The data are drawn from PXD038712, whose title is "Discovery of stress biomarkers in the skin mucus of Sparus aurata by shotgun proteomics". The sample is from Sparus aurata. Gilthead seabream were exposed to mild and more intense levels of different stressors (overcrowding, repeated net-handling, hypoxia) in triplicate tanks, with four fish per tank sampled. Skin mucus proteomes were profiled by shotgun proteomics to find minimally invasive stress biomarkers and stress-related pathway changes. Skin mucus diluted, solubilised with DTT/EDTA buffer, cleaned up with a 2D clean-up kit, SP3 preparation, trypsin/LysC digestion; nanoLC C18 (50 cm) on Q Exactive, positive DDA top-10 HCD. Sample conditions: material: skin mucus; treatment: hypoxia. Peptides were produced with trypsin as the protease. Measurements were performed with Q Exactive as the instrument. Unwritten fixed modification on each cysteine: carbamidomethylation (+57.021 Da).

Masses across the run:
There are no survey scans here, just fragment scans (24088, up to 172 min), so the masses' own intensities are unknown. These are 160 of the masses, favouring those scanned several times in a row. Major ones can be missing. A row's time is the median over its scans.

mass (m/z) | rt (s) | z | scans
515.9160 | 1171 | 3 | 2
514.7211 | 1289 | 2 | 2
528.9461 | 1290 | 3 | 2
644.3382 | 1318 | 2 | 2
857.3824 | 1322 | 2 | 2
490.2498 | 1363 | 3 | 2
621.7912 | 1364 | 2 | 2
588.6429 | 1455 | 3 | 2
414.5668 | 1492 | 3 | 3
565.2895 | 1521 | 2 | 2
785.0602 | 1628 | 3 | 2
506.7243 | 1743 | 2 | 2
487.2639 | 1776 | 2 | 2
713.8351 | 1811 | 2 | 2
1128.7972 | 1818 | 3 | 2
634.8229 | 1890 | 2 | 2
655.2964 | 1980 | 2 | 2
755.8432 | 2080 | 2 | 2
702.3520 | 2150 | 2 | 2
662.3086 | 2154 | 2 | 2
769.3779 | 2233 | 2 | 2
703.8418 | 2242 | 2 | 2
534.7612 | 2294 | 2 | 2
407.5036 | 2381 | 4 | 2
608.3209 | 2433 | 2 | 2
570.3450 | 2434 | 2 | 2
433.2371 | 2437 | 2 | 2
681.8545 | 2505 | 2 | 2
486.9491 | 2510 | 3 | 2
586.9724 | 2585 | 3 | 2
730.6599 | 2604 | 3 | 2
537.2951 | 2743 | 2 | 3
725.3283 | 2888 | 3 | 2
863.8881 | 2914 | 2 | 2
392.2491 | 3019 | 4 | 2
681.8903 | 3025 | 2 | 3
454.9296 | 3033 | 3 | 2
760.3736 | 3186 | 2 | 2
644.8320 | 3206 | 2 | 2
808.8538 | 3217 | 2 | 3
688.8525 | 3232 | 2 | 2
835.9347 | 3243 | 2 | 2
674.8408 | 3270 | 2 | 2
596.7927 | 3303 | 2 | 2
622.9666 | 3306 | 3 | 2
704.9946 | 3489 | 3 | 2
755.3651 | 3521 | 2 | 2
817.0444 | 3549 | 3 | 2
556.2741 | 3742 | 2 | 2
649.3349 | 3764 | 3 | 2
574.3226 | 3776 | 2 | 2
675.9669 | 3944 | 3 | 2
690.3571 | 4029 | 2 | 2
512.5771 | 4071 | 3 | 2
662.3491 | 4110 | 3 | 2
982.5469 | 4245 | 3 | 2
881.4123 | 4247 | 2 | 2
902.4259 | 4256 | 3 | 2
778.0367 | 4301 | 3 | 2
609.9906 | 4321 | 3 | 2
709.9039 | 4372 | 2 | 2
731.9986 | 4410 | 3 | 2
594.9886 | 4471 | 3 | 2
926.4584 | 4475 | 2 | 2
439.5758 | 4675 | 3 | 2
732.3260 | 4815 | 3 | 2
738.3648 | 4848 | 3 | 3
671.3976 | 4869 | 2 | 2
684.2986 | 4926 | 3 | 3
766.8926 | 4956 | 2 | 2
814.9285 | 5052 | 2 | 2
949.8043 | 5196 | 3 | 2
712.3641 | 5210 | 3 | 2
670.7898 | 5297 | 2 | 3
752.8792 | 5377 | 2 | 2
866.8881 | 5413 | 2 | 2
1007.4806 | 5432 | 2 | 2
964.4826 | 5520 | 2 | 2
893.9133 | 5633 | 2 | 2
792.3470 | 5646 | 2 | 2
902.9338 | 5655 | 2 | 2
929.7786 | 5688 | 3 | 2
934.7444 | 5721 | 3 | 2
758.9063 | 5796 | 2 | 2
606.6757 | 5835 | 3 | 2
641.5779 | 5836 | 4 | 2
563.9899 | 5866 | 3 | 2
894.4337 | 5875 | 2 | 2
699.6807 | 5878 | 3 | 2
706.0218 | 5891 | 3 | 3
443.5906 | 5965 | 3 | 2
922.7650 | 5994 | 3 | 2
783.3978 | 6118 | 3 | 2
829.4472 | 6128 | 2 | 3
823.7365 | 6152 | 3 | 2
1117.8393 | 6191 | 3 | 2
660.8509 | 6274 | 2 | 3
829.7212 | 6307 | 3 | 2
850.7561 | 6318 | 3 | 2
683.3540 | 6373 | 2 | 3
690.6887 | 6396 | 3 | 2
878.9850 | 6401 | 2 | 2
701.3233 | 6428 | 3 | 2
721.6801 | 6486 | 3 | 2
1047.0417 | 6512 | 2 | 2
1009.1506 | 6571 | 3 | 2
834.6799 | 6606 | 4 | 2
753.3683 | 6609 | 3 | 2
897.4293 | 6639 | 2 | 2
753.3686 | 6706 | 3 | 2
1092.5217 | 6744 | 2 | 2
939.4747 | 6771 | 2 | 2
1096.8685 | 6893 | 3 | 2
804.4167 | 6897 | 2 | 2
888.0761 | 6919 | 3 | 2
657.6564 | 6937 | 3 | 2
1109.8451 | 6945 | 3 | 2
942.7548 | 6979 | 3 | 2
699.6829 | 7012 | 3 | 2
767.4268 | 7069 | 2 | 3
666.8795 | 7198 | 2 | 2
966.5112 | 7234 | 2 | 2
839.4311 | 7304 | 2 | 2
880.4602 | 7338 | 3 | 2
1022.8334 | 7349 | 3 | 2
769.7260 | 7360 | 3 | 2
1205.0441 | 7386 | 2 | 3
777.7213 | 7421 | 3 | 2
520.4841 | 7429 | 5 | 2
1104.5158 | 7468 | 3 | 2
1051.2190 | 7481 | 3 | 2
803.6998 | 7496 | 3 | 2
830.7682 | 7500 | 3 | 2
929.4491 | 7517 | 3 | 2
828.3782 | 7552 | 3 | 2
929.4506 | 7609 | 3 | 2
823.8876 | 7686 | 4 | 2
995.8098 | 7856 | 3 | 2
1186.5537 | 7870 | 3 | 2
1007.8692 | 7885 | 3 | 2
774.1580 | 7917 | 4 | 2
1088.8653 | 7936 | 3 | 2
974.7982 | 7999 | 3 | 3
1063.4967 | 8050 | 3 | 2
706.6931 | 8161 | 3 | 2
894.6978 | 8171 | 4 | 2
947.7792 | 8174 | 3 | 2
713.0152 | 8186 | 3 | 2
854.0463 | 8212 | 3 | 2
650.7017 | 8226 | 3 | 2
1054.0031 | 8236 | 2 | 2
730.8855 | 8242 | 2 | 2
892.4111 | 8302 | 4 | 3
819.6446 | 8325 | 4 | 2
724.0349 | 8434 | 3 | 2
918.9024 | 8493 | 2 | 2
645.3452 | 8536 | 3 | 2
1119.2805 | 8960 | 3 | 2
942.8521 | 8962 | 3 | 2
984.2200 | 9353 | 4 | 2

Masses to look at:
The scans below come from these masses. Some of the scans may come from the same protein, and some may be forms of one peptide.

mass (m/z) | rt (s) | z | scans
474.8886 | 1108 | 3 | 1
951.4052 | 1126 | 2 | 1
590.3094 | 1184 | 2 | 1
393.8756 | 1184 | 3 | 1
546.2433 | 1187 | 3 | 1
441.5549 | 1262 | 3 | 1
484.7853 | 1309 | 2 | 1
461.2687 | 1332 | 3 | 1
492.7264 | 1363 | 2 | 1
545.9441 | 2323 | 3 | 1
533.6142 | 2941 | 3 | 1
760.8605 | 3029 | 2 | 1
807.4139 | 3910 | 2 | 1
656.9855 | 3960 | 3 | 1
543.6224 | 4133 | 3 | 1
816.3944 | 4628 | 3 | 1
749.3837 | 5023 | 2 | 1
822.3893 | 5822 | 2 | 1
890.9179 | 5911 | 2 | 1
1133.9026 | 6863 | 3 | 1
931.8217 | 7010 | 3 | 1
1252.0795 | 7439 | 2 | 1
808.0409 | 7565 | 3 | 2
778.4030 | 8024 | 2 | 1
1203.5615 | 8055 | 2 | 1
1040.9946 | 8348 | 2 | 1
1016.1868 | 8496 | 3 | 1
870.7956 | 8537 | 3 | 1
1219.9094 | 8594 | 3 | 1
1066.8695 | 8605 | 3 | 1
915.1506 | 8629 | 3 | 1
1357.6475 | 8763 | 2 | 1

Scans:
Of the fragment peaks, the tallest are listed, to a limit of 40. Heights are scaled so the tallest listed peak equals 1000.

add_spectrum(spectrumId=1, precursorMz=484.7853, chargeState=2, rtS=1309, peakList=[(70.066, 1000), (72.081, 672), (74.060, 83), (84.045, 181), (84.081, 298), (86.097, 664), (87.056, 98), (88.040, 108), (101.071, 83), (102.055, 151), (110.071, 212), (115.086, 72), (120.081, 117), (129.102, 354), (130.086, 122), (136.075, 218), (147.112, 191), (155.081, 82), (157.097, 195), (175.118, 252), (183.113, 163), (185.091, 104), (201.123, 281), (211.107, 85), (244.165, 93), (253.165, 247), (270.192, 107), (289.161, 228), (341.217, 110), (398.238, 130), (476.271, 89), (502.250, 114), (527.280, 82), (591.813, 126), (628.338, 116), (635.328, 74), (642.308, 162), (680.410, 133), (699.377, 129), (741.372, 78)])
Peptide matches: {"LRAPLENR": "95%"}
Fragment ions: 175.118: y1 +R, 289.161: y2 +N, 628.338: y5 +PLE, 699.377: y6 +A, 270.192: b2 +LR, 680.410: b6, 253.165: b2-NH3, 476.271: precursor-NH3^2, 70.066: imm. P, 84.045: imm. E-H2O, 86.097: imm. L/I, 87.056: imm. N, 102.055: imm. E

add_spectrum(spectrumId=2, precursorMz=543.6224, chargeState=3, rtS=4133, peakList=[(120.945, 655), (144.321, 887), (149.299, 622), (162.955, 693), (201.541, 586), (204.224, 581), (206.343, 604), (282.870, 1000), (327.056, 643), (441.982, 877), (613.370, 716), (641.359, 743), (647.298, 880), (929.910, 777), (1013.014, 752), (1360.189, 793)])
Peptide matches: {"RILEELDLDEQQK": "60%", "something unlisted": "40%"}
Fragment ions: 647.298: y5, 641.359: b5, 613.370: a5

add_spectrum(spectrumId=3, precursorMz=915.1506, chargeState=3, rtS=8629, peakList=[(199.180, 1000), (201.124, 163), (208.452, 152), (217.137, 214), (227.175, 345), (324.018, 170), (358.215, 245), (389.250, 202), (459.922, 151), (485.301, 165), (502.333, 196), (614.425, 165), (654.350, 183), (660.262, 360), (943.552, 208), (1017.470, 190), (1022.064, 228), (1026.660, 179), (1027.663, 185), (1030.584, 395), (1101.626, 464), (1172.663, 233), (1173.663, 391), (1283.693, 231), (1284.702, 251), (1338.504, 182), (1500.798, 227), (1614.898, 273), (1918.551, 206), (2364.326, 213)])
Peptide matches: {"LIDNDMALMLLEAQAASGGIVDLNKK": "90%"}
Fragment ions: 389.250: y3 +NKK, 502.333: y4 +L, 943.552: y9, 1030.584: y10 +S, 1101.626: y11 +A, 1172.663: y12 +A, 1500.798: y15 +EAQ, 227.175: b2 +LI, 1017.470: b9, 485.301: y4-NH3, 1283.693: y13-NH3, 199.180: a2, 358.215: internal-LML, 1284.702: y13-NH3 iso1

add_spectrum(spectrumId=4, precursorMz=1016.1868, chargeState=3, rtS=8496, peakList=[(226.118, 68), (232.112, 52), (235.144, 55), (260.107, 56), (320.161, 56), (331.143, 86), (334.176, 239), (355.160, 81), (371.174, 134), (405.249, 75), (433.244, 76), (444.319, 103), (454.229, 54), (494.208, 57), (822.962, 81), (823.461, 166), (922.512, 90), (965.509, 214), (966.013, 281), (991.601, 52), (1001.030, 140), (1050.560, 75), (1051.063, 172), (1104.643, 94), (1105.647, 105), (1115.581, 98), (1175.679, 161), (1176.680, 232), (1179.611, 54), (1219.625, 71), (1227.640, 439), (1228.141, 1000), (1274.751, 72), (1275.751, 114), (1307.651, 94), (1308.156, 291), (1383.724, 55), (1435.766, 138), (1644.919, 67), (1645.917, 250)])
Peptide matches: {"LGYVCPQEVAPQLQQFIRPWCTSLR": "90%"}
Fragment ions: 965.509: y15^2, 1001.030: y16^2 +A, 1050.560: y17^2 +V, 1227.640: y20^2 +PQE, 1307.651: y21^2 +C, 334.176: b3 +LGY, 433.244: b4 +V, 405.249: a4, 320.161: internal-GYV, 355.160: internal-PQE, 454.229: internal-PQEV, 966.013: y15^2 iso1, 1051.063: y17^2 iso1, 1228.141: y20^2 iso1
Probable co-eluting peptide: VSPTPLCVANTNFALALLK (2+), giving 444.319: y4, 1104.643: y10, 1175.679: y11, 1274.751: y12, 1644.919: y15

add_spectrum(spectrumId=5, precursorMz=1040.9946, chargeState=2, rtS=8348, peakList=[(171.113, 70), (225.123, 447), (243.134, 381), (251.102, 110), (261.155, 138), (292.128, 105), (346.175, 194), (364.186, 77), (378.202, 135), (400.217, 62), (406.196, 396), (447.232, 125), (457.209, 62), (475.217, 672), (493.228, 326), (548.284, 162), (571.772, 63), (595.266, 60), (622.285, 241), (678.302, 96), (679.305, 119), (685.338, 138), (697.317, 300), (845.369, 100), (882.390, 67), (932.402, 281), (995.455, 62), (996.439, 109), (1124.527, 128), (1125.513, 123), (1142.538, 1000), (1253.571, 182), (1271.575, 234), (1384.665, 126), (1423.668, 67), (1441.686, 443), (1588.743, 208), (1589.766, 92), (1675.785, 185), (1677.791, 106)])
Peptide matches: {"[+42.0106]-SLYSFGLEPLSCHTWNK": "99%"}
Fragment ions: 261.155: y2 +NK, 447.232: y3 +W, 548.284: y4 +T, 685.338: y5 +H, 845.369: y6 +C, 932.402: y7 +S, 1142.538: y9 +PL, 571.772: y9^2, 1271.575: y10 +E, 1384.665: y11 +L, 1441.686: y12 +G, 1588.743: y13 +F, 1675.785: y14 +S, 243.134: b2 +[+42.0106]-SL, 406.196: b3 +Y, 493.228: b4 +S, 697.317: b6 +FG, 1124.527: y9-H2O, 1125.513: y9-NH3, 1253.571: y10-H2O, 1423.668: y12-H2O, 225.123: b2-H2O, 475.217: b4-H2O, 622.285: b5-H2O, 679.305: b6-H2O, 378.202: a3, 171.113: internal-GL, 251.102: internal-YS, 292.128: internal-SFG, 346.175: internal-LYS-H2O, 364.186: internal-LYS, 595.266: internal-PLSCH

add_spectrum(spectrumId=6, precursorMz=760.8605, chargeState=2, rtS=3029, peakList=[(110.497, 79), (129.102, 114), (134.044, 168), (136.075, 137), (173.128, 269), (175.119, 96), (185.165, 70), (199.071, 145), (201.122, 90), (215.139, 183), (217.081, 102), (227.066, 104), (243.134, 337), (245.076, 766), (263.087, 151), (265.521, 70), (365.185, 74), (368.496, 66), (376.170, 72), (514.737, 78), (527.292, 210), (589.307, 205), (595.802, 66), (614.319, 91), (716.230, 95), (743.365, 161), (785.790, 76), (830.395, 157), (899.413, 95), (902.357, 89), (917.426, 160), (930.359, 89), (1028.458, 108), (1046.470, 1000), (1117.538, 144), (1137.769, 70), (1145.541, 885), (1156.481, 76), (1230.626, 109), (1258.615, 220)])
Peptide matches: {"DGRVVSESSEVIED": "99%"}
Fragment ions: 134.044: y1 +D, 263.087: y2 +E, 376.170: y3 +I, 527.292: b5, 614.319: b6 +S, 743.365: b7 +E, 830.395: b8 +S, 917.426: b9 +S, 1046.470: b10 +E, 1145.541: b11 +V, 1258.615: b12 +I, 245.076: y2-H2O, 899.413: b9-H2O, 1028.458: b10-H2O, 514.737: b10-H2O^2, 1117.538: a11, 1230.626: a12, 199.071: internal-SE-H2O, 215.139: internal-IE-CO, 217.081: internal-SE, 243.134: internal-IE

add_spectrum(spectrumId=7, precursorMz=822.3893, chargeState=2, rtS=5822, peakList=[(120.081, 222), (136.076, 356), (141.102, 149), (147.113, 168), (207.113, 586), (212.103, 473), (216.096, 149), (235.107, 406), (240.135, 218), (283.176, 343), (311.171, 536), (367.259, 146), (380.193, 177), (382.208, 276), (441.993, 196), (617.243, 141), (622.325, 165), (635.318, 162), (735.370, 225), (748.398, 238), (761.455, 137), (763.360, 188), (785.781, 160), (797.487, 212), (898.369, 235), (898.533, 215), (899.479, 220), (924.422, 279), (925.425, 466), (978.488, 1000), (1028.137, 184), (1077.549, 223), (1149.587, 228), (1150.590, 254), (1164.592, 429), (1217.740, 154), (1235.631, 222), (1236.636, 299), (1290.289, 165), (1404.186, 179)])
Peptide matches: {"SFMESGGTVLSTNWK": "90%"}
Fragment ions: 147.113: y1 +K, 635.318: y5, 748.398: y6 +L, 1149.587: y11, 235.107: b2 +SF, 207.113: a2, 120.081: imm. F, 1150.590: y11 iso1

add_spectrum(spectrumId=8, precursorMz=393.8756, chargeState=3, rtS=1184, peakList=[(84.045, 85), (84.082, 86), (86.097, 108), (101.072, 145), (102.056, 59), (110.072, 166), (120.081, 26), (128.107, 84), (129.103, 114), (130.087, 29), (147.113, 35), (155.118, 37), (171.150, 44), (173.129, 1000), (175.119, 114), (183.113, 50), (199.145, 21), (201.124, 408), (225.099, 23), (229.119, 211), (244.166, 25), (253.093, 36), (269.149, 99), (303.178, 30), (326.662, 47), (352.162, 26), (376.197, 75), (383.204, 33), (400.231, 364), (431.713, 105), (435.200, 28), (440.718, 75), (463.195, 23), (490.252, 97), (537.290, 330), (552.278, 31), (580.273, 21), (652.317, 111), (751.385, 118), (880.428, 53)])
Peptide matches: {"TVVEVDHPQR": "99%"}
Fragment ions: 175.119: y1 +R, 303.178: y2 +Q, 400.231: y3 +P, 537.290: y4 +H, 269.149: y4^2, 652.317: y5 +D, 326.662: y5^2, 751.385: y6 +V, 376.197: y6^2, 880.428: y7 +E, 440.718: y7^2, 490.252: y8^2 +V, 201.124: b2 +TV, 383.204: y3-NH3, 431.713: y7-H2O^2, 183.113: b2-H2O, 173.129: a2, 171.150: internal-VV-CO, 199.145: internal-VV, 225.099: internal-DH-CO, 229.119: internal-VE, 253.093: internal-DH, 352.162: internal-VDH, 84.045: imm. E-H2O, 101.072: imm. Q, 102.056: imm. E, 110.072: imm. H

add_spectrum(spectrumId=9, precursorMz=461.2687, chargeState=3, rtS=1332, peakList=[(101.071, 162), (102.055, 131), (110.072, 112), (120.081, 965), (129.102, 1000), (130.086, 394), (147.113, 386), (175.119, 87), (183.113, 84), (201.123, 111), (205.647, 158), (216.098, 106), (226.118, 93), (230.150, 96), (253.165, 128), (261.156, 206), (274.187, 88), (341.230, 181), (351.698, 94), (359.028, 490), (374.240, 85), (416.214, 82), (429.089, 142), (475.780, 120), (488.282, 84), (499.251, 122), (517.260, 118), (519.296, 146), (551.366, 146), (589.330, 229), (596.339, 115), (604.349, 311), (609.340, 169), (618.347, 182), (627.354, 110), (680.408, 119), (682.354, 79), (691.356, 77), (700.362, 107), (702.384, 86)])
Peptide matches: {"LRAPLENRSPTK": "99%"}
Fragment ions: 147.113: y1 +K, 702.384: y6, 351.698: y6^2, 341.230: b3 +LRA, 551.366: b5 +PL, 680.408: b6 +E, 475.780: b8^2 +NR, 519.296: b9^2 +S, 618.347: b11^2 +PT, 129.102: y1-H2O, 130.086: y1-NH3, 230.150: y2-H2O, 253.165: b2-NH3, 609.340: b11-H2O^2, 102.055: imm. E
Probable co-eluting peptide: TKADTFQTNINK (3+), giving 261.156: y2, 374.240: y3, 416.214: b4, 488.282: y4, 517.260: b5, 589.330: y5

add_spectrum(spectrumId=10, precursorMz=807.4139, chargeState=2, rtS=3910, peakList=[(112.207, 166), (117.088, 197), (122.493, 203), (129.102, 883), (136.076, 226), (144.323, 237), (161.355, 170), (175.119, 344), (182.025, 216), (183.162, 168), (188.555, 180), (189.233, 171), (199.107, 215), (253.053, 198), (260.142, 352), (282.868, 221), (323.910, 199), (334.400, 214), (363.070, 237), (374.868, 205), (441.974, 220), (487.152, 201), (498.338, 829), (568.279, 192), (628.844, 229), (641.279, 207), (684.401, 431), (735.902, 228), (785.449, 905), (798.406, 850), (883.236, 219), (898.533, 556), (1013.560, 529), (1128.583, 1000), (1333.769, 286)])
Peptide matches: {"EPMKDDLTGEPLIR": "99%"}
Fragment ions: 175.119: y1 +R, 498.338: y4 +PLI, 684.401: y6 +GE, 785.449: y7 +T, 898.533: y8 +L, 1013.560: y9 +D, 1128.583: y10 +D, 628.844: y11^2 +K, 199.107: a2, 798.406: precursor-H2O^2, 260.142: internal-MK

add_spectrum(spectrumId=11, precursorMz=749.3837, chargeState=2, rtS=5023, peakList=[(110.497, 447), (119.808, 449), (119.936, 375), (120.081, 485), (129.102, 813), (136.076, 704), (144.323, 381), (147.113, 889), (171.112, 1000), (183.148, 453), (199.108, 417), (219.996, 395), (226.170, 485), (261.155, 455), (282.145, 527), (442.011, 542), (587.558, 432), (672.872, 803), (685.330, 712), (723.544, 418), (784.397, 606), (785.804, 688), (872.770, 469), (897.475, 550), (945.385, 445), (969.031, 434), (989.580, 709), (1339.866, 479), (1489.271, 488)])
Peptide matches: {"TPTSDVLVFNYNK": "99%"}
Fragment ions: 147.113: y1 +K, 261.155: y2 +N, 685.330: y5 +FNY, 784.397: y6 +V, 897.475: y7 +L, 199.108: b2 +TP, 129.102: y1-H2O, 282.145: b3-H2O, 171.112: a2, 120.081: imm. F, 136.076: imm. Y

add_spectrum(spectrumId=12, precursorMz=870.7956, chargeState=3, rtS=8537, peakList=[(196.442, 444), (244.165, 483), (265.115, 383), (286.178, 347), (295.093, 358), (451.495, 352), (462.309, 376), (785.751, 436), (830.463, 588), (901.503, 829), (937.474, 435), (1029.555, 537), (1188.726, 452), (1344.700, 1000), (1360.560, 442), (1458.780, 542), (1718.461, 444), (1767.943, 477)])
Peptide matches: {"AAVAQSAQNLAQISDLQAQLEEALK": "60%", "something unlisted": "40%"}
Fragment ions: 830.463: y7, 901.503: y8 +A, 1029.555: y9 +Q, 1344.700: y12 +SDL, 937.474: b10-NH3

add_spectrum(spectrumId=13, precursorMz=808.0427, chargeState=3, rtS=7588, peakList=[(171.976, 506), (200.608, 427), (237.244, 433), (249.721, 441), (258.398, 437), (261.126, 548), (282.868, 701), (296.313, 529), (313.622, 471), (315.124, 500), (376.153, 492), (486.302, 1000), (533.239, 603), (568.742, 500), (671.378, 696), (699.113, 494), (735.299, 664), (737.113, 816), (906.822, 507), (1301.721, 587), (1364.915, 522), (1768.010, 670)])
Peptide matches: {"M[+15.9949]LDLLPSFSEDEDNENAPTIR": "60%", "something unlisted": "40%"}
Fragment ions: 486.302: y4, 671.378: y6 +NA, 261.126: b2 +M[+15.9949]L, 376.153: b3 +D

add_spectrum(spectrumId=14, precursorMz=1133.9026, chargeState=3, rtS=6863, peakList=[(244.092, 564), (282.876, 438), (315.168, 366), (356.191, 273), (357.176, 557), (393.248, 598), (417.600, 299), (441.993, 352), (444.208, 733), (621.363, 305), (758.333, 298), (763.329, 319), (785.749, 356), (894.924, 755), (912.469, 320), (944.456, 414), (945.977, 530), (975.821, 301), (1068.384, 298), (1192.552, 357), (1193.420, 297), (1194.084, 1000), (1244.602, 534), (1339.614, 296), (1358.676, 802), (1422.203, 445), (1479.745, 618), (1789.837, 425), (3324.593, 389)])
Peptide matches: {"TVNELQNLTSAEVIVPRDQTPDENDEVFVK": "90%"}
Fragment ions: 393.248: y3 +FVK, 621.363: y5 +EV, 894.924: y15^2, 944.456: y16^2 +V, 1194.084: y21^2, 1244.602: y22^2 +T, 1422.203: y25^2 +QNL, 315.168: b3 +TVN, 444.208: b4 +E, 912.469: b8, 244.092: internal-NE, 356.191: internal-LQN, 357.176: internal-NEL

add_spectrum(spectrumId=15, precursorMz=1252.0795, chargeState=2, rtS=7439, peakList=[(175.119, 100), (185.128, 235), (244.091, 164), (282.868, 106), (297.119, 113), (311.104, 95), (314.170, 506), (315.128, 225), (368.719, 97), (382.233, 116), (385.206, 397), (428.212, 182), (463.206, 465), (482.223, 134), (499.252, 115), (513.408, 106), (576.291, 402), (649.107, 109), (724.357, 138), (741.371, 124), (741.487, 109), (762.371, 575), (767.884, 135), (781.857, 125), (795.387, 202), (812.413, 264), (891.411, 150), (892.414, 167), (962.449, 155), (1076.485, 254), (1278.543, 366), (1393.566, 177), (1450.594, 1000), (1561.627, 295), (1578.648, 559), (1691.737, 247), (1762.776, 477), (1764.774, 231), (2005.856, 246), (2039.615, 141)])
Peptide matches: {"ALEALNEALQGDSDNAEWLCQR": "99%"}
Fragment ions: 175.119: y1 +R, 463.206: y3 +CQ, 576.291: y4 +L, 762.371: y5 +W, 891.411: y6 +E, 962.449: y7 +A, 1076.485: y8 +N, 1278.543: y10 +SD, 1393.566: y11 +D, 1450.594: y12 +G, 1578.648: y13 +Q, 1691.737: y14 +L, 1762.776: y15 +A, 2005.856: y17 +NE, 185.128: b2 +AL, 314.170: b3 +E, 385.206: b4 +A, 741.371: b7 +LNE, 812.413: b8 +A, 1561.627: y13-NH3, 795.387: b8-NH3, 244.091: internal-NE, 297.119: internal-NEA-H2O, 315.128: internal-NEA, 428.212: internal-EALN, 892.414: y6 iso1

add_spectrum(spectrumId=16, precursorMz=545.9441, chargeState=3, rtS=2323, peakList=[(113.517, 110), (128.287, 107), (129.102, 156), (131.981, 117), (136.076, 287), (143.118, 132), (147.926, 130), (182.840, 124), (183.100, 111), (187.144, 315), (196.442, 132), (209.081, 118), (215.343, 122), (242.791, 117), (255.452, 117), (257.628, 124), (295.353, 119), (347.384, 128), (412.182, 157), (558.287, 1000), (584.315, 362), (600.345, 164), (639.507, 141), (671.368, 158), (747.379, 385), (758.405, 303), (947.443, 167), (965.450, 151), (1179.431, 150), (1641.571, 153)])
Peptide matches: {"AVRQEYMSLPQGEK": "90%"}
Fragment ions: 558.287: y5, 671.368: y6 +L, 758.405: y7 +S, 584.315: b5, 747.379: b6 +Y, 965.450: b8 +MS, 129.102: y1-H2O, 947.443: b8-H2O, 143.118: a2, 412.182: internal-PQGE, 136.076: imm. Y

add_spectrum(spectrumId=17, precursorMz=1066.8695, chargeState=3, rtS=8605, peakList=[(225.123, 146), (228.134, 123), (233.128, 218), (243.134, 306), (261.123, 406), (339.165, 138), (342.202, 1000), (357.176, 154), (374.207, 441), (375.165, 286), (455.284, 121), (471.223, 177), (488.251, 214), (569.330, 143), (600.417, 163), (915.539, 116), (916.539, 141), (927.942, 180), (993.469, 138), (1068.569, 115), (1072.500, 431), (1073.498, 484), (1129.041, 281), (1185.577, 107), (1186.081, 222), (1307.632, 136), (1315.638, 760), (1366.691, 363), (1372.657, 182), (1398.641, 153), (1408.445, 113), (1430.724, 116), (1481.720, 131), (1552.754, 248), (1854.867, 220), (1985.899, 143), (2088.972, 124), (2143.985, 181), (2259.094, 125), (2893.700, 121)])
Peptide matches: {"VIEINPYLLGTMSGSAADCQYWERLLAK": "90%"}
Fragment ions: 600.417: y5, 915.539: y7 +WE, 1366.691: y10 +CQY, 1481.720: y11 +D, 1552.754: y12 +A, 1854.867: y16, 927.942: y16^2, 1985.899: y17 +M, 993.469: y17^2, 2143.985: y19 +GT, 1072.500: y19^2, 1129.041: y20^2 +L, 1185.577: y21^2 +L, 1315.638: y23^2 +PY, 1372.657: y24^2 +N, 342.202: b3 +VIE, 455.284: b4 +I, 569.330: b5 +N, 225.123: internal-IE-H2O, 228.134: internal-IN, 233.128: internal-PY-CO, 243.134: internal-IE, 261.123: internal-PY, 339.165: internal-EIN-H2O, 357.176: internal-EIN, 374.207: internal-PYL, 375.165: internal-NPY, 488.251: internal-INPY, 1186.081: y21^2 iso1

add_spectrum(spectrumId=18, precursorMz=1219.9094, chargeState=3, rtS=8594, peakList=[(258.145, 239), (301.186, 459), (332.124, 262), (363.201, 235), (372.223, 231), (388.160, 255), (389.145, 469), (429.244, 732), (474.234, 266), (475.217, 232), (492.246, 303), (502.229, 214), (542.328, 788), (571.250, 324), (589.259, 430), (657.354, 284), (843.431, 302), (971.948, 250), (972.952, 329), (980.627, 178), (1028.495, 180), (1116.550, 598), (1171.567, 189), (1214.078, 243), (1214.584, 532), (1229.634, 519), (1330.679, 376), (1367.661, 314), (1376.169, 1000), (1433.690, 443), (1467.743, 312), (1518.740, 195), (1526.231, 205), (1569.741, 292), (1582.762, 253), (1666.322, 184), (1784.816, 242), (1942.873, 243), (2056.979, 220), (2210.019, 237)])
Peptide matches: {"EGYGLSWNPNLSGNLLSASDDHTICLWDIGAGPK": "99%"}
Fragment ions: 301.186: y3 +GPK, 372.223: y4 +A, 429.244: y5 +G, 542.328: y6 +I, 657.354: y7 +D, 843.431: y8 +W, 1116.550: y10 +CL, 1229.634: y11 +I, 1330.679: y12 +T, 1467.743: y13 +H, 1582.762: y14 +D, 1784.816: y16 +SD, 1942.873: y18 +SA, 971.948: y18^2, 1028.495: y19^2 +L, 1214.078: y23^2, 1376.169: y26^2 +PNL, 1526.231: y28^2 +WN, 1569.741: y29^2 +S, 1367.661: y26-NH3^2, 332.124: b3-H2O, 389.145: b4-H2O, 502.229: b5-H2O, 589.259: b6-H2O, 258.145: internal-GLS, 388.160: internal-SWN, 1214.584: y23^2 iso1

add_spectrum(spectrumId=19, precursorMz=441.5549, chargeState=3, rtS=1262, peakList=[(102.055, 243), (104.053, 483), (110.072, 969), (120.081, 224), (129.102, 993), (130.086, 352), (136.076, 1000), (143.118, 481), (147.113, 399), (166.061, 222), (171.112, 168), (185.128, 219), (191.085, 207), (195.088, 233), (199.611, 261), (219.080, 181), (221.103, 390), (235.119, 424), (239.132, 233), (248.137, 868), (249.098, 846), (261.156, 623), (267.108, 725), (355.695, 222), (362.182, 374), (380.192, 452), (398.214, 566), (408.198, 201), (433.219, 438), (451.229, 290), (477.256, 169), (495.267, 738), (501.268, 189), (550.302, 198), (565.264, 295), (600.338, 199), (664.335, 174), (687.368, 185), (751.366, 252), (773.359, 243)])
Peptide matches: {"EHIAVYDPHGGK": "99%"}
Fragment ions: 147.113: y1 +K, 261.156: y3 +GG, 398.214: y4 +H, 199.611: y4^2, 495.267: y5 +P, 248.137: y5^2, 773.359: y7 +YD, 267.108: b2 +EH, 380.192: b3 +I, 451.229: b4 +A, 550.302: b5 +V, 129.102: y1-H2O, 130.086: y1-NH3, 249.098: b2-H2O, 362.182: b3-H2O, 433.219: b4-H2O, 102.055: a1, 143.118: internal-AV-CO, 171.112: internal-AV, 185.128: internal-IA, 195.088: internal-HG, 235.119: internal-PH, 110.072: imm. H, 136.076: imm. Y

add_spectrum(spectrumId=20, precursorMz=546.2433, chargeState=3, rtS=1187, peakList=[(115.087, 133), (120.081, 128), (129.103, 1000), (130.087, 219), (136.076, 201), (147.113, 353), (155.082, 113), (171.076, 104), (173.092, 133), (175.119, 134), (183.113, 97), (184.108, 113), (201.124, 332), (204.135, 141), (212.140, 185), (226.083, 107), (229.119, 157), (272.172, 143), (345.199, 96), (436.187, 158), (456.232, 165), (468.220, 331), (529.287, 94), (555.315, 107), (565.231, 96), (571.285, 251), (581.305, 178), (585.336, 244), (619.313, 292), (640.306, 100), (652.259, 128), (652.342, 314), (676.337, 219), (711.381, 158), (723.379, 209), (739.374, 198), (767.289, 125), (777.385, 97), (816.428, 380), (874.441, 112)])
Peptide matches: {"EAERLAAEDSECEK": "90%"}
Fragment ions: 147.113: y1 +K, 436.187: y3 +CE, 565.231: y4 +E, 652.259: y5 +S, 767.289: y6 +D, 129.103: y1-H2O, 130.087: y1-NH3, 468.220: b4-H2O, 581.305: b5-H2O, 652.342: b6-H2O, 723.379: b7-H2O, 173.092: a2

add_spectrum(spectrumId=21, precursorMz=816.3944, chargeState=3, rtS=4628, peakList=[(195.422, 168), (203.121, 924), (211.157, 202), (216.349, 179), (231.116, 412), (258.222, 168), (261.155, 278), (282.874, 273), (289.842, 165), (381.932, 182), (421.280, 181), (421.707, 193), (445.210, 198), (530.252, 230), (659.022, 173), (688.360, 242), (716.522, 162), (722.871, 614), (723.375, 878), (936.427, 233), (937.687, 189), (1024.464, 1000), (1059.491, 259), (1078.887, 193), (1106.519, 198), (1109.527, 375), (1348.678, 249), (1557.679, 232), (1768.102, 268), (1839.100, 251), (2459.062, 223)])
Peptide matches: {"MVVDLSEEEKNENLEGDAALNK": "60%", "something unlisted": "40%"}
Fragment ions: 261.155: y2 +NK, 688.360: y7, 1059.491: y19^2, 231.116: b2 +MV, 445.210: b4 +VD, 936.427: y17-H2O^2, 203.121: a2

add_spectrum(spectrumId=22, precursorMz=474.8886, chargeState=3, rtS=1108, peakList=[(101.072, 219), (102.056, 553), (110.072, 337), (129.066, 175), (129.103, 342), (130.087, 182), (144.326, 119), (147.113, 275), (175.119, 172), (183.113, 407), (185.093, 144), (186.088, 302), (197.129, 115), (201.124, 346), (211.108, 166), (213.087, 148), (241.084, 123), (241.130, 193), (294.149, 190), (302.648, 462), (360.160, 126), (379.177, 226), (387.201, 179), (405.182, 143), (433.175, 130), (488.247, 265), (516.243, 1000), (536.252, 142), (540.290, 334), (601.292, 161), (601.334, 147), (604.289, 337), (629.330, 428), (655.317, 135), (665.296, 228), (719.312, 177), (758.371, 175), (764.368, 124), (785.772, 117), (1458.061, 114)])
Peptide matches: {"TREELEENQM[+15.9949]K": "99%"}
Fragment ions: 147.113: y1 +K, 294.149: y2 +M[+15.9949], 536.252: y4 +NQ, 665.296: y5 +E, 387.201: b3 +TRE, 516.243: b4 +E, 629.330: b5 +L, 758.371: b6 +E, 129.103: y1-H2O, 130.087: y1-NH3, 405.182: y3-NH3, 601.292: y5-CH4SO, 241.130: b2-NH3, 488.247: a4, 601.334: a5, 101.072: imm. Q, 102.056: imm. E

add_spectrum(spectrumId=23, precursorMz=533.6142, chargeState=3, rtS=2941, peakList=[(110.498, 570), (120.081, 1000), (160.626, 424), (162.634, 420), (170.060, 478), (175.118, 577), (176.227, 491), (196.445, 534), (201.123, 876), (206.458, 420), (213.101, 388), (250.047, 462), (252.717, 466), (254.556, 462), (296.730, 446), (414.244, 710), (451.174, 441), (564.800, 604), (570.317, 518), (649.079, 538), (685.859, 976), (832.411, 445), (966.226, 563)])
Peptide matches: not identified

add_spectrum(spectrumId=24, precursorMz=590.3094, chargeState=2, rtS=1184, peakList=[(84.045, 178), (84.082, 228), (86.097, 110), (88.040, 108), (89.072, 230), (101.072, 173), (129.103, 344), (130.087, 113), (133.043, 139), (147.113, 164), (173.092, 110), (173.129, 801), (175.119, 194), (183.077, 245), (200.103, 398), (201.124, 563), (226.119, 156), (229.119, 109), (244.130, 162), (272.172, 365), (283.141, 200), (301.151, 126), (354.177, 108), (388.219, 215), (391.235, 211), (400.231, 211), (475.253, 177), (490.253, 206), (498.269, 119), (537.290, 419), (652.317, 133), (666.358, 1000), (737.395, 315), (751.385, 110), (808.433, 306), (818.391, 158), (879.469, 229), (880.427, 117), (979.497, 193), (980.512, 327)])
The same neutral mass as scan 8, in a different charge state and at about the same time. Shared peaks include that scan's b2, y1, y3, y4, y5, y6, y7 and y8^2.
Peptide matches: {"TVVEVDHPQR": "99%"}
Fragment ions: 175.119: y1 +R, 400.231: y3 +PQ, 537.290: y4 +H, 652.317: y5 +D, 751.385: y6 +V, 880.427: y7 +E, 979.497: y8 +V, 490.253: y8^2, 201.124: b2 +TV, 173.129: a2, 84.045: imm. E-H2O, 88.040: imm. D, 101.072: imm. Q

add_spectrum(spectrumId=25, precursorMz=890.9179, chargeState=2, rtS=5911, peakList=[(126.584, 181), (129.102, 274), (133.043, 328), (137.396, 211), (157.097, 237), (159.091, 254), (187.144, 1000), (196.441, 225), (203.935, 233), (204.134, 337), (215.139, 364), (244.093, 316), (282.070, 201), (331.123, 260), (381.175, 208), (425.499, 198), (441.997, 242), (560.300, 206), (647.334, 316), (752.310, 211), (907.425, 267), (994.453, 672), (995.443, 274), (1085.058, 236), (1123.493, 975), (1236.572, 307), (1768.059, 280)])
Peptide matches: {"TLQDSIESEMSGNLEK": "90%"}
Fragment ions: 560.300: y5, 647.334: y6 +S, 907.425: y8 +EM, 994.453: y9 +S, 1123.493: y10 +E, 1236.572: y11 +I, 215.139: b2 +TL, 129.102: y1-H2O, 187.144: a2, 244.093: internal-QD, 331.123: internal-QDS

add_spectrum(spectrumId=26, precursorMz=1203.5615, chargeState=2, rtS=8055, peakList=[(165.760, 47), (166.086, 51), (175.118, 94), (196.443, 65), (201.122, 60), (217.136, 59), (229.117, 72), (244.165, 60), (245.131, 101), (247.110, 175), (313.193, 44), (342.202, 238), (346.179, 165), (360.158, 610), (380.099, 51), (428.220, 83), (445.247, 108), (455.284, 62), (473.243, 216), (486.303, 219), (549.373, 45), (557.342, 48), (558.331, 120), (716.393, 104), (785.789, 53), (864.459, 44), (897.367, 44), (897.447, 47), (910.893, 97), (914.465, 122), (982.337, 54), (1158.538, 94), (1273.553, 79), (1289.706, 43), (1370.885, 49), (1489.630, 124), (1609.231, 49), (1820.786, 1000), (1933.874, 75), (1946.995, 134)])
Peptide matches: {"MLDLLPSFSEDEDNENAPTIR": "99%"}
Fragment ions: 175.118: y1 +R, 486.303: y4 +PTI, 557.342: y5 +A, 914.465: y8 +NEN, 1158.538: y10 +ED, 1273.553: y11 +D, 1489.630: y13 +SE, 1820.786: y16 +PSF, 910.893: y16^2, 1933.874: y17 +L, 245.131: b2 +ML, 360.158: b3 +D, 473.243: b4 +L, 897.447: y8-NH3, 217.136: a2, 445.247: a4, 201.122: internal-LD-CO, 229.117: internal-LD, 342.202: internal-LDL, 455.284: internal-LDLL

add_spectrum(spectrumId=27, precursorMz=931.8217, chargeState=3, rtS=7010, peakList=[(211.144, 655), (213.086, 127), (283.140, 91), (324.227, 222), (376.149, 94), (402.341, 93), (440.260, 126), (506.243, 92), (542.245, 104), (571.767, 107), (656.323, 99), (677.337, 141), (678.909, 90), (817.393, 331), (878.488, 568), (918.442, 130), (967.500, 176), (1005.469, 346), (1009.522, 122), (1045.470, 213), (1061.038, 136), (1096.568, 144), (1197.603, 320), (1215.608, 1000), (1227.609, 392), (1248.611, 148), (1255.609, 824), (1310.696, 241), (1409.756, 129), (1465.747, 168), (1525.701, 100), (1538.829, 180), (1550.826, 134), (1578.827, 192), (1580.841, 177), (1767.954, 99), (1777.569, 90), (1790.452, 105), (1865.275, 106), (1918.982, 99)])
Peptide matches: {"LAQDNRMESPIPILPLSTPDVETEK": "90%"}
Fragment ions: 506.243: y4, 817.393: y7 +PDV, 918.442: y8 +T, 1005.469: y9 +S, 1215.608: y11 +PL, 1538.829: y14 +PIL, 1045.470: b9, 571.767: b10^2 +P, 1255.609: b11 +I, 1465.747: b13 +PI, 1578.827: b14 +L, 1197.603: y11-H2O, 1227.609: a11, 1550.826: a14, 211.144: internal-PI, 213.086: internal-PD, 324.227: internal-IPI, 542.245: internal-PDVET

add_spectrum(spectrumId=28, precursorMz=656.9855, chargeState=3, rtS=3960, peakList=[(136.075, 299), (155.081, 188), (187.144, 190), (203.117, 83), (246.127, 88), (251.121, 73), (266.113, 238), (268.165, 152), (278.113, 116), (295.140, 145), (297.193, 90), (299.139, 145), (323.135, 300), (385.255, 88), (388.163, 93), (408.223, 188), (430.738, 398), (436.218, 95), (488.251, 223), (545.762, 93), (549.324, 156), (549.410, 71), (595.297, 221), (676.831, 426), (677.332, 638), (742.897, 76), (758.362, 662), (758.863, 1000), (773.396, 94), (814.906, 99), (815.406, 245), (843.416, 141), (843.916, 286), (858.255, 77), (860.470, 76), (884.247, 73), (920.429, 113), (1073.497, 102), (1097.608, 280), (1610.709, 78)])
Peptide matches: {"EGPGLYYVDDNGTRLSGR": "90%"}
Fragment ions: 860.470: y8, 430.738: y8^2, 488.251: y9^2 +D, 545.762: y10^2 +D, 595.297: y11^2 +V, 676.831: y12^2 +Y, 758.362: y13^2 +Y, 814.906: y14^2 +L, 843.416: y15^2 +G, 1073.497: y10-NH3, 266.113: b3-H2O, 323.135: b4-H2O, 436.218: b5-H2O, 155.081: internal-GP, 268.165: internal-PGL, 136.075: imm. Y, 677.332: y12^2 iso1, 758.863: y13^2 iso1

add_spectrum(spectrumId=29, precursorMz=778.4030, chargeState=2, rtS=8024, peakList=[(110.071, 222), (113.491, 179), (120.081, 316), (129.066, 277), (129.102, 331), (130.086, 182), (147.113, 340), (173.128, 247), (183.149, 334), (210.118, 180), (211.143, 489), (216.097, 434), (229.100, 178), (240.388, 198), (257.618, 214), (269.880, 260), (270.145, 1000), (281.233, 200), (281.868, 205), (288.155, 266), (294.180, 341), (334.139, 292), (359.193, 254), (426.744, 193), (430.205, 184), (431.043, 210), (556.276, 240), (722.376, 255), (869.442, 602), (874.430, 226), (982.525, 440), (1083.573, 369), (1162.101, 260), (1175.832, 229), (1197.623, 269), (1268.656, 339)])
Peptide matches: {"SSLANTIFGEELFK": "99%"}
Fragment ions: 147.113: y1 +K, 294.180: y2 +F, 722.376: y6, 869.442: y7 +F, 982.525: y8 +I, 1083.573: y9 +T, 1197.623: y10 +N, 1268.656: y11 +A, 288.155: b3 +SSL, 359.193: b4 +A, 129.102: y1-H2O, 130.086: y1-NH3, 270.145: b3-H2O, 556.276: b6-H2O, 874.430: b9-NH3, 216.097: internal-NT, 334.139: internal-FGE, 120.081: imm. F

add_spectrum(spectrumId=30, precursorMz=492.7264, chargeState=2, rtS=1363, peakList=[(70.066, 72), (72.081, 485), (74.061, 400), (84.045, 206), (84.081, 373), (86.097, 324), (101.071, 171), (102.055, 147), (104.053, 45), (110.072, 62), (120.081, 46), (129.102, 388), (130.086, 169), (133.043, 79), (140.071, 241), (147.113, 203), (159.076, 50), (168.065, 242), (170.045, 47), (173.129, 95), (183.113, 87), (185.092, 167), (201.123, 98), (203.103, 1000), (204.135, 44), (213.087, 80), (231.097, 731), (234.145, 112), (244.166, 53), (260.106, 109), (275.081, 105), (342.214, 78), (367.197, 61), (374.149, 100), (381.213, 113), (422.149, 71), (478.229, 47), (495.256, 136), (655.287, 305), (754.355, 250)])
Peptide matches: {"TEVCNFSK": "99%"}
Fragment ions: 147.113: y1 +K, 234.145: y2 +S, 381.213: y3 +F, 495.256: y4 +N, 655.287: y5 +C, 754.355: y6 +V, 231.097: b2 +TE, 129.102: y1-H2O, 130.086: y1-NH3, 478.229: y4-NH3, 213.087: b2-H2O, 74.061: a1, 203.103: a2, 260.106: internal-VC, 275.081: internal-CN, 374.149: internal-VCN, 422.149: internal-CNF, 72.081: imm. V, 84.045: imm. E-H2O, 84.081: imm. K-NH3, 102.055: imm. E, 120.081: imm. F, 133.043: imm. C(cam)

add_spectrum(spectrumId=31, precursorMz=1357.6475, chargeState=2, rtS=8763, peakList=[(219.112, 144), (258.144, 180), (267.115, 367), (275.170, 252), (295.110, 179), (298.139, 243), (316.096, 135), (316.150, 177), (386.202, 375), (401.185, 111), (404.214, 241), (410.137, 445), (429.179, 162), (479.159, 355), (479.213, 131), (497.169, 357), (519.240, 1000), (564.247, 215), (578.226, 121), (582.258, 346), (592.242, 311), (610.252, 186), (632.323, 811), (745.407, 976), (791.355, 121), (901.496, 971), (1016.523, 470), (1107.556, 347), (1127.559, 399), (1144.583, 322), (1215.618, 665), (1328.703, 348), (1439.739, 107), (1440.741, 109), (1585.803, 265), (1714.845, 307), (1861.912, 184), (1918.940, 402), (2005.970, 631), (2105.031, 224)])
Peptide matches: {"YMDSIVSGFEEQLAQDGVIIDEQK": "99%"}
Fragment ions: 275.170: y2 +QK, 404.214: y3 +E, 519.240: y4 +D, 632.323: y5 +I, 745.407: y6 +I, 901.496: y8 +GV, 1016.523: y9 +D, 1144.583: y10 +Q, 1215.618: y11 +A, 1328.703: y12 +L, 1585.803: y14 +EQ, 1714.845: y15 +E, 1861.912: y16 +F, 1918.940: y17 +G, 2005.970: y18 +S, 2105.031: y19 +V, 295.110: b2 +YM, 410.137: b3 +D, 497.169: b4 +S, 610.252: b5 +I, 258.144: y2-NH3, 386.202: y3-H2O, 1127.559: y10-NH3, 1439.739: y13-NH3, 479.159: b4-H2O, 592.242: b5-H2O, 267.115: a2, 582.258: a5, 298.139: internal-DSI-H2O, 316.150: internal-DSI, 1440.741: y13-NH3 iso1

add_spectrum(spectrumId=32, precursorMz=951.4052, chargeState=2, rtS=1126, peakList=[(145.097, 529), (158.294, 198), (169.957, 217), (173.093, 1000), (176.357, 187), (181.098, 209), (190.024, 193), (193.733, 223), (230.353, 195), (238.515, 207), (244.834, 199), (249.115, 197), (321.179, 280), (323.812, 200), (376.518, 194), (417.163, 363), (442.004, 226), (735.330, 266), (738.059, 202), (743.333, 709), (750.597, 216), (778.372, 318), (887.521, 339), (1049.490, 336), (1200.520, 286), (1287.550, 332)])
Peptide matches: {"TAEDPTSSSTM[+15.9949]SNNAASSK": "90%"}
Fragment ions: 321.179: y3 +SSK, 778.372: y8, 1200.520: y12, 1287.550: y13 +S, 743.333: y15^2 +PT, 173.093: b2 +TA, 417.163: b4 +ED, 1049.490: y11-CH4SO, 145.097: a2

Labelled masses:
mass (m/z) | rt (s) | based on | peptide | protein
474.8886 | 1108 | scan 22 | TREELEENQM[+15.9949]K | ABCF2
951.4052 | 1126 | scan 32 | TAEDPTSSSTM[+15.9949]SNNAASSK | RBM47
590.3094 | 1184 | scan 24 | TVVEVDHPQR | Envoplakin-like (A0A671TZM8)
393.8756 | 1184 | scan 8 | TVVEVDHPQR | Envoplakin-like (A0A671TZM8)
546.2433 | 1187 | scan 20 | EAERLAAEDSECEK | ABCF2
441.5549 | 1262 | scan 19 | EHIAVYDPHGGK | Glutamine synthetase (A0A671YVC0)
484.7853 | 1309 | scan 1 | LRAPLENR | Envoplakin-like (A0A671TZM8)
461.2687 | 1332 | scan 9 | LRAPLENRSPTK | Envoplakin-like (A0A671TZM8)
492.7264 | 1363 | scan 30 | TEVCNFSK | Echotoxin-2-like (A0A671XIL3)
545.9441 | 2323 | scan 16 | AVRQEYMSLPQGEK | Glutamine synthetase (A0A671YVC0)
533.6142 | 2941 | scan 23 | unknown | -
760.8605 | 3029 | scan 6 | DGRVVSESSEVIED | Cytoskeletal type II keratin 8 (A0A1S6JYS2)
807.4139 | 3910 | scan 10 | EPMKDDLTGEPLIR | AK2
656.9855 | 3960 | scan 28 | EGPGLYYVDDNGTRLSGR | PSMB8
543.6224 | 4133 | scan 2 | RILEELDLDEQQK (uncertain) | map2k2b, if the peptide is right
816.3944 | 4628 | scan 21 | MVVDLSEEEKNENLEGDAALNK (uncertain) | SUGT1, if the peptide is right
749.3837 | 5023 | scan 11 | TPTSDVLVFNYNK | a variant or close relative of RBBP7
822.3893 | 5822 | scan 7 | SFMESGGTVLSTNWK | SUGT1
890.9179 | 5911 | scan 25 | TLQDSIESEMSGNLEK | anxa3b
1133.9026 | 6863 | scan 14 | TVNELQNLTSAEVIVPRDQTPDENDEVFVK | IGF2BP2
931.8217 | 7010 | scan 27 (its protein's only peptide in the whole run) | LAQDNRMESPIPILPLSTPDVETEK | SEPTIN5 (rests on one peptide)
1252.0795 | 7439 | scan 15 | ALEALNEALQGDSDNAEWLCQR | SUGT1
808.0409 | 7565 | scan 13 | M[+15.9949]LDLLPSFSEDEDNENAPTIR (uncertain) | uba7, if the peptide is right
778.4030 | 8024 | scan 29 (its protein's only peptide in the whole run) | SSLANTIFGEELFK | GTPase IMAP family member 7-like (A0A671UN62) (rests on one peptide)
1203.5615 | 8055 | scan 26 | MLDLLPSFSEDEDNENAPTIR | uba7
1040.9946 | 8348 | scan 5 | [+42.0106]-SLYSFGLEPLSCHTWNK | Actin-related protein 2/3 complex subunit (A0A671UDP1)
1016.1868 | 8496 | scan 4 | LGYVCPQEVAPQLQQFIRPWCTSLR | Transportin 2 (A0A671WT06)
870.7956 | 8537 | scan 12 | AAVAQSAQNLAQISDLQAQLEEALK (uncertain) | MYO18A, if the peptide is right
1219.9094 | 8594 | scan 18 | EGYGLSWNPNLSGNLLSASDDHTICLWDIGAGPK | a variant or close relative of RBBP7
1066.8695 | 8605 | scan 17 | VIEINPYLLGTMSGSAADCQYWERLLAK | PSMB8
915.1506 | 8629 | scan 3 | LIDNDMALMLLEAQAASGGIVDLNKK | Envoplakin-like (A0A671TZM8)
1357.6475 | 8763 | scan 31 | YMDSIVSGFEEQLAQDGVIIDEQK | Envoplakin-like (A0A671TZM8)

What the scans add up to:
- Scans 1, 3, 8, 9, 24 and 31: 5 peptides of Envoplakin-like (LOC115575925, A0A671TZM8). These scans cover residues 176-185, 223-234, 317-340 and 1522-1547 of its 1709 residues.
- Scans 7 and 15: 2 peptides of SGT1 homolog, MIS12 kinetochore complex assembly cochaperone (SUGT1, A0A671WQ40). These scans cover residues 19-40 and 289-303 of its 323 residues. Scan 21 may belong here too.
- Scans 11 and 18: 2 peptides of RB binding protein 7, chromatin remodeling factor (RBBP7, A0A671U9S8) or of its close relatives.
- Scans 16 and 19: 2 peptides of Glutamine synthetase (LOC115592361, A0A671YVC0). These scans cover residues 13-26 and 283-294 of its 368 residues.
- Scans 17 and 28: 2 peptides of Proteasome subunit beta (PSMB8, A0A671XE65). These scans cover residues 105-132 and 178-195 of its 275 residues.
- Scans 20 and 22: 2 peptides of ATP-binding cassette sub-family F member 2 (ABCF2, A0A671YEQ8). These scans cover residues 230-243 and 371-381 of its 671 residues.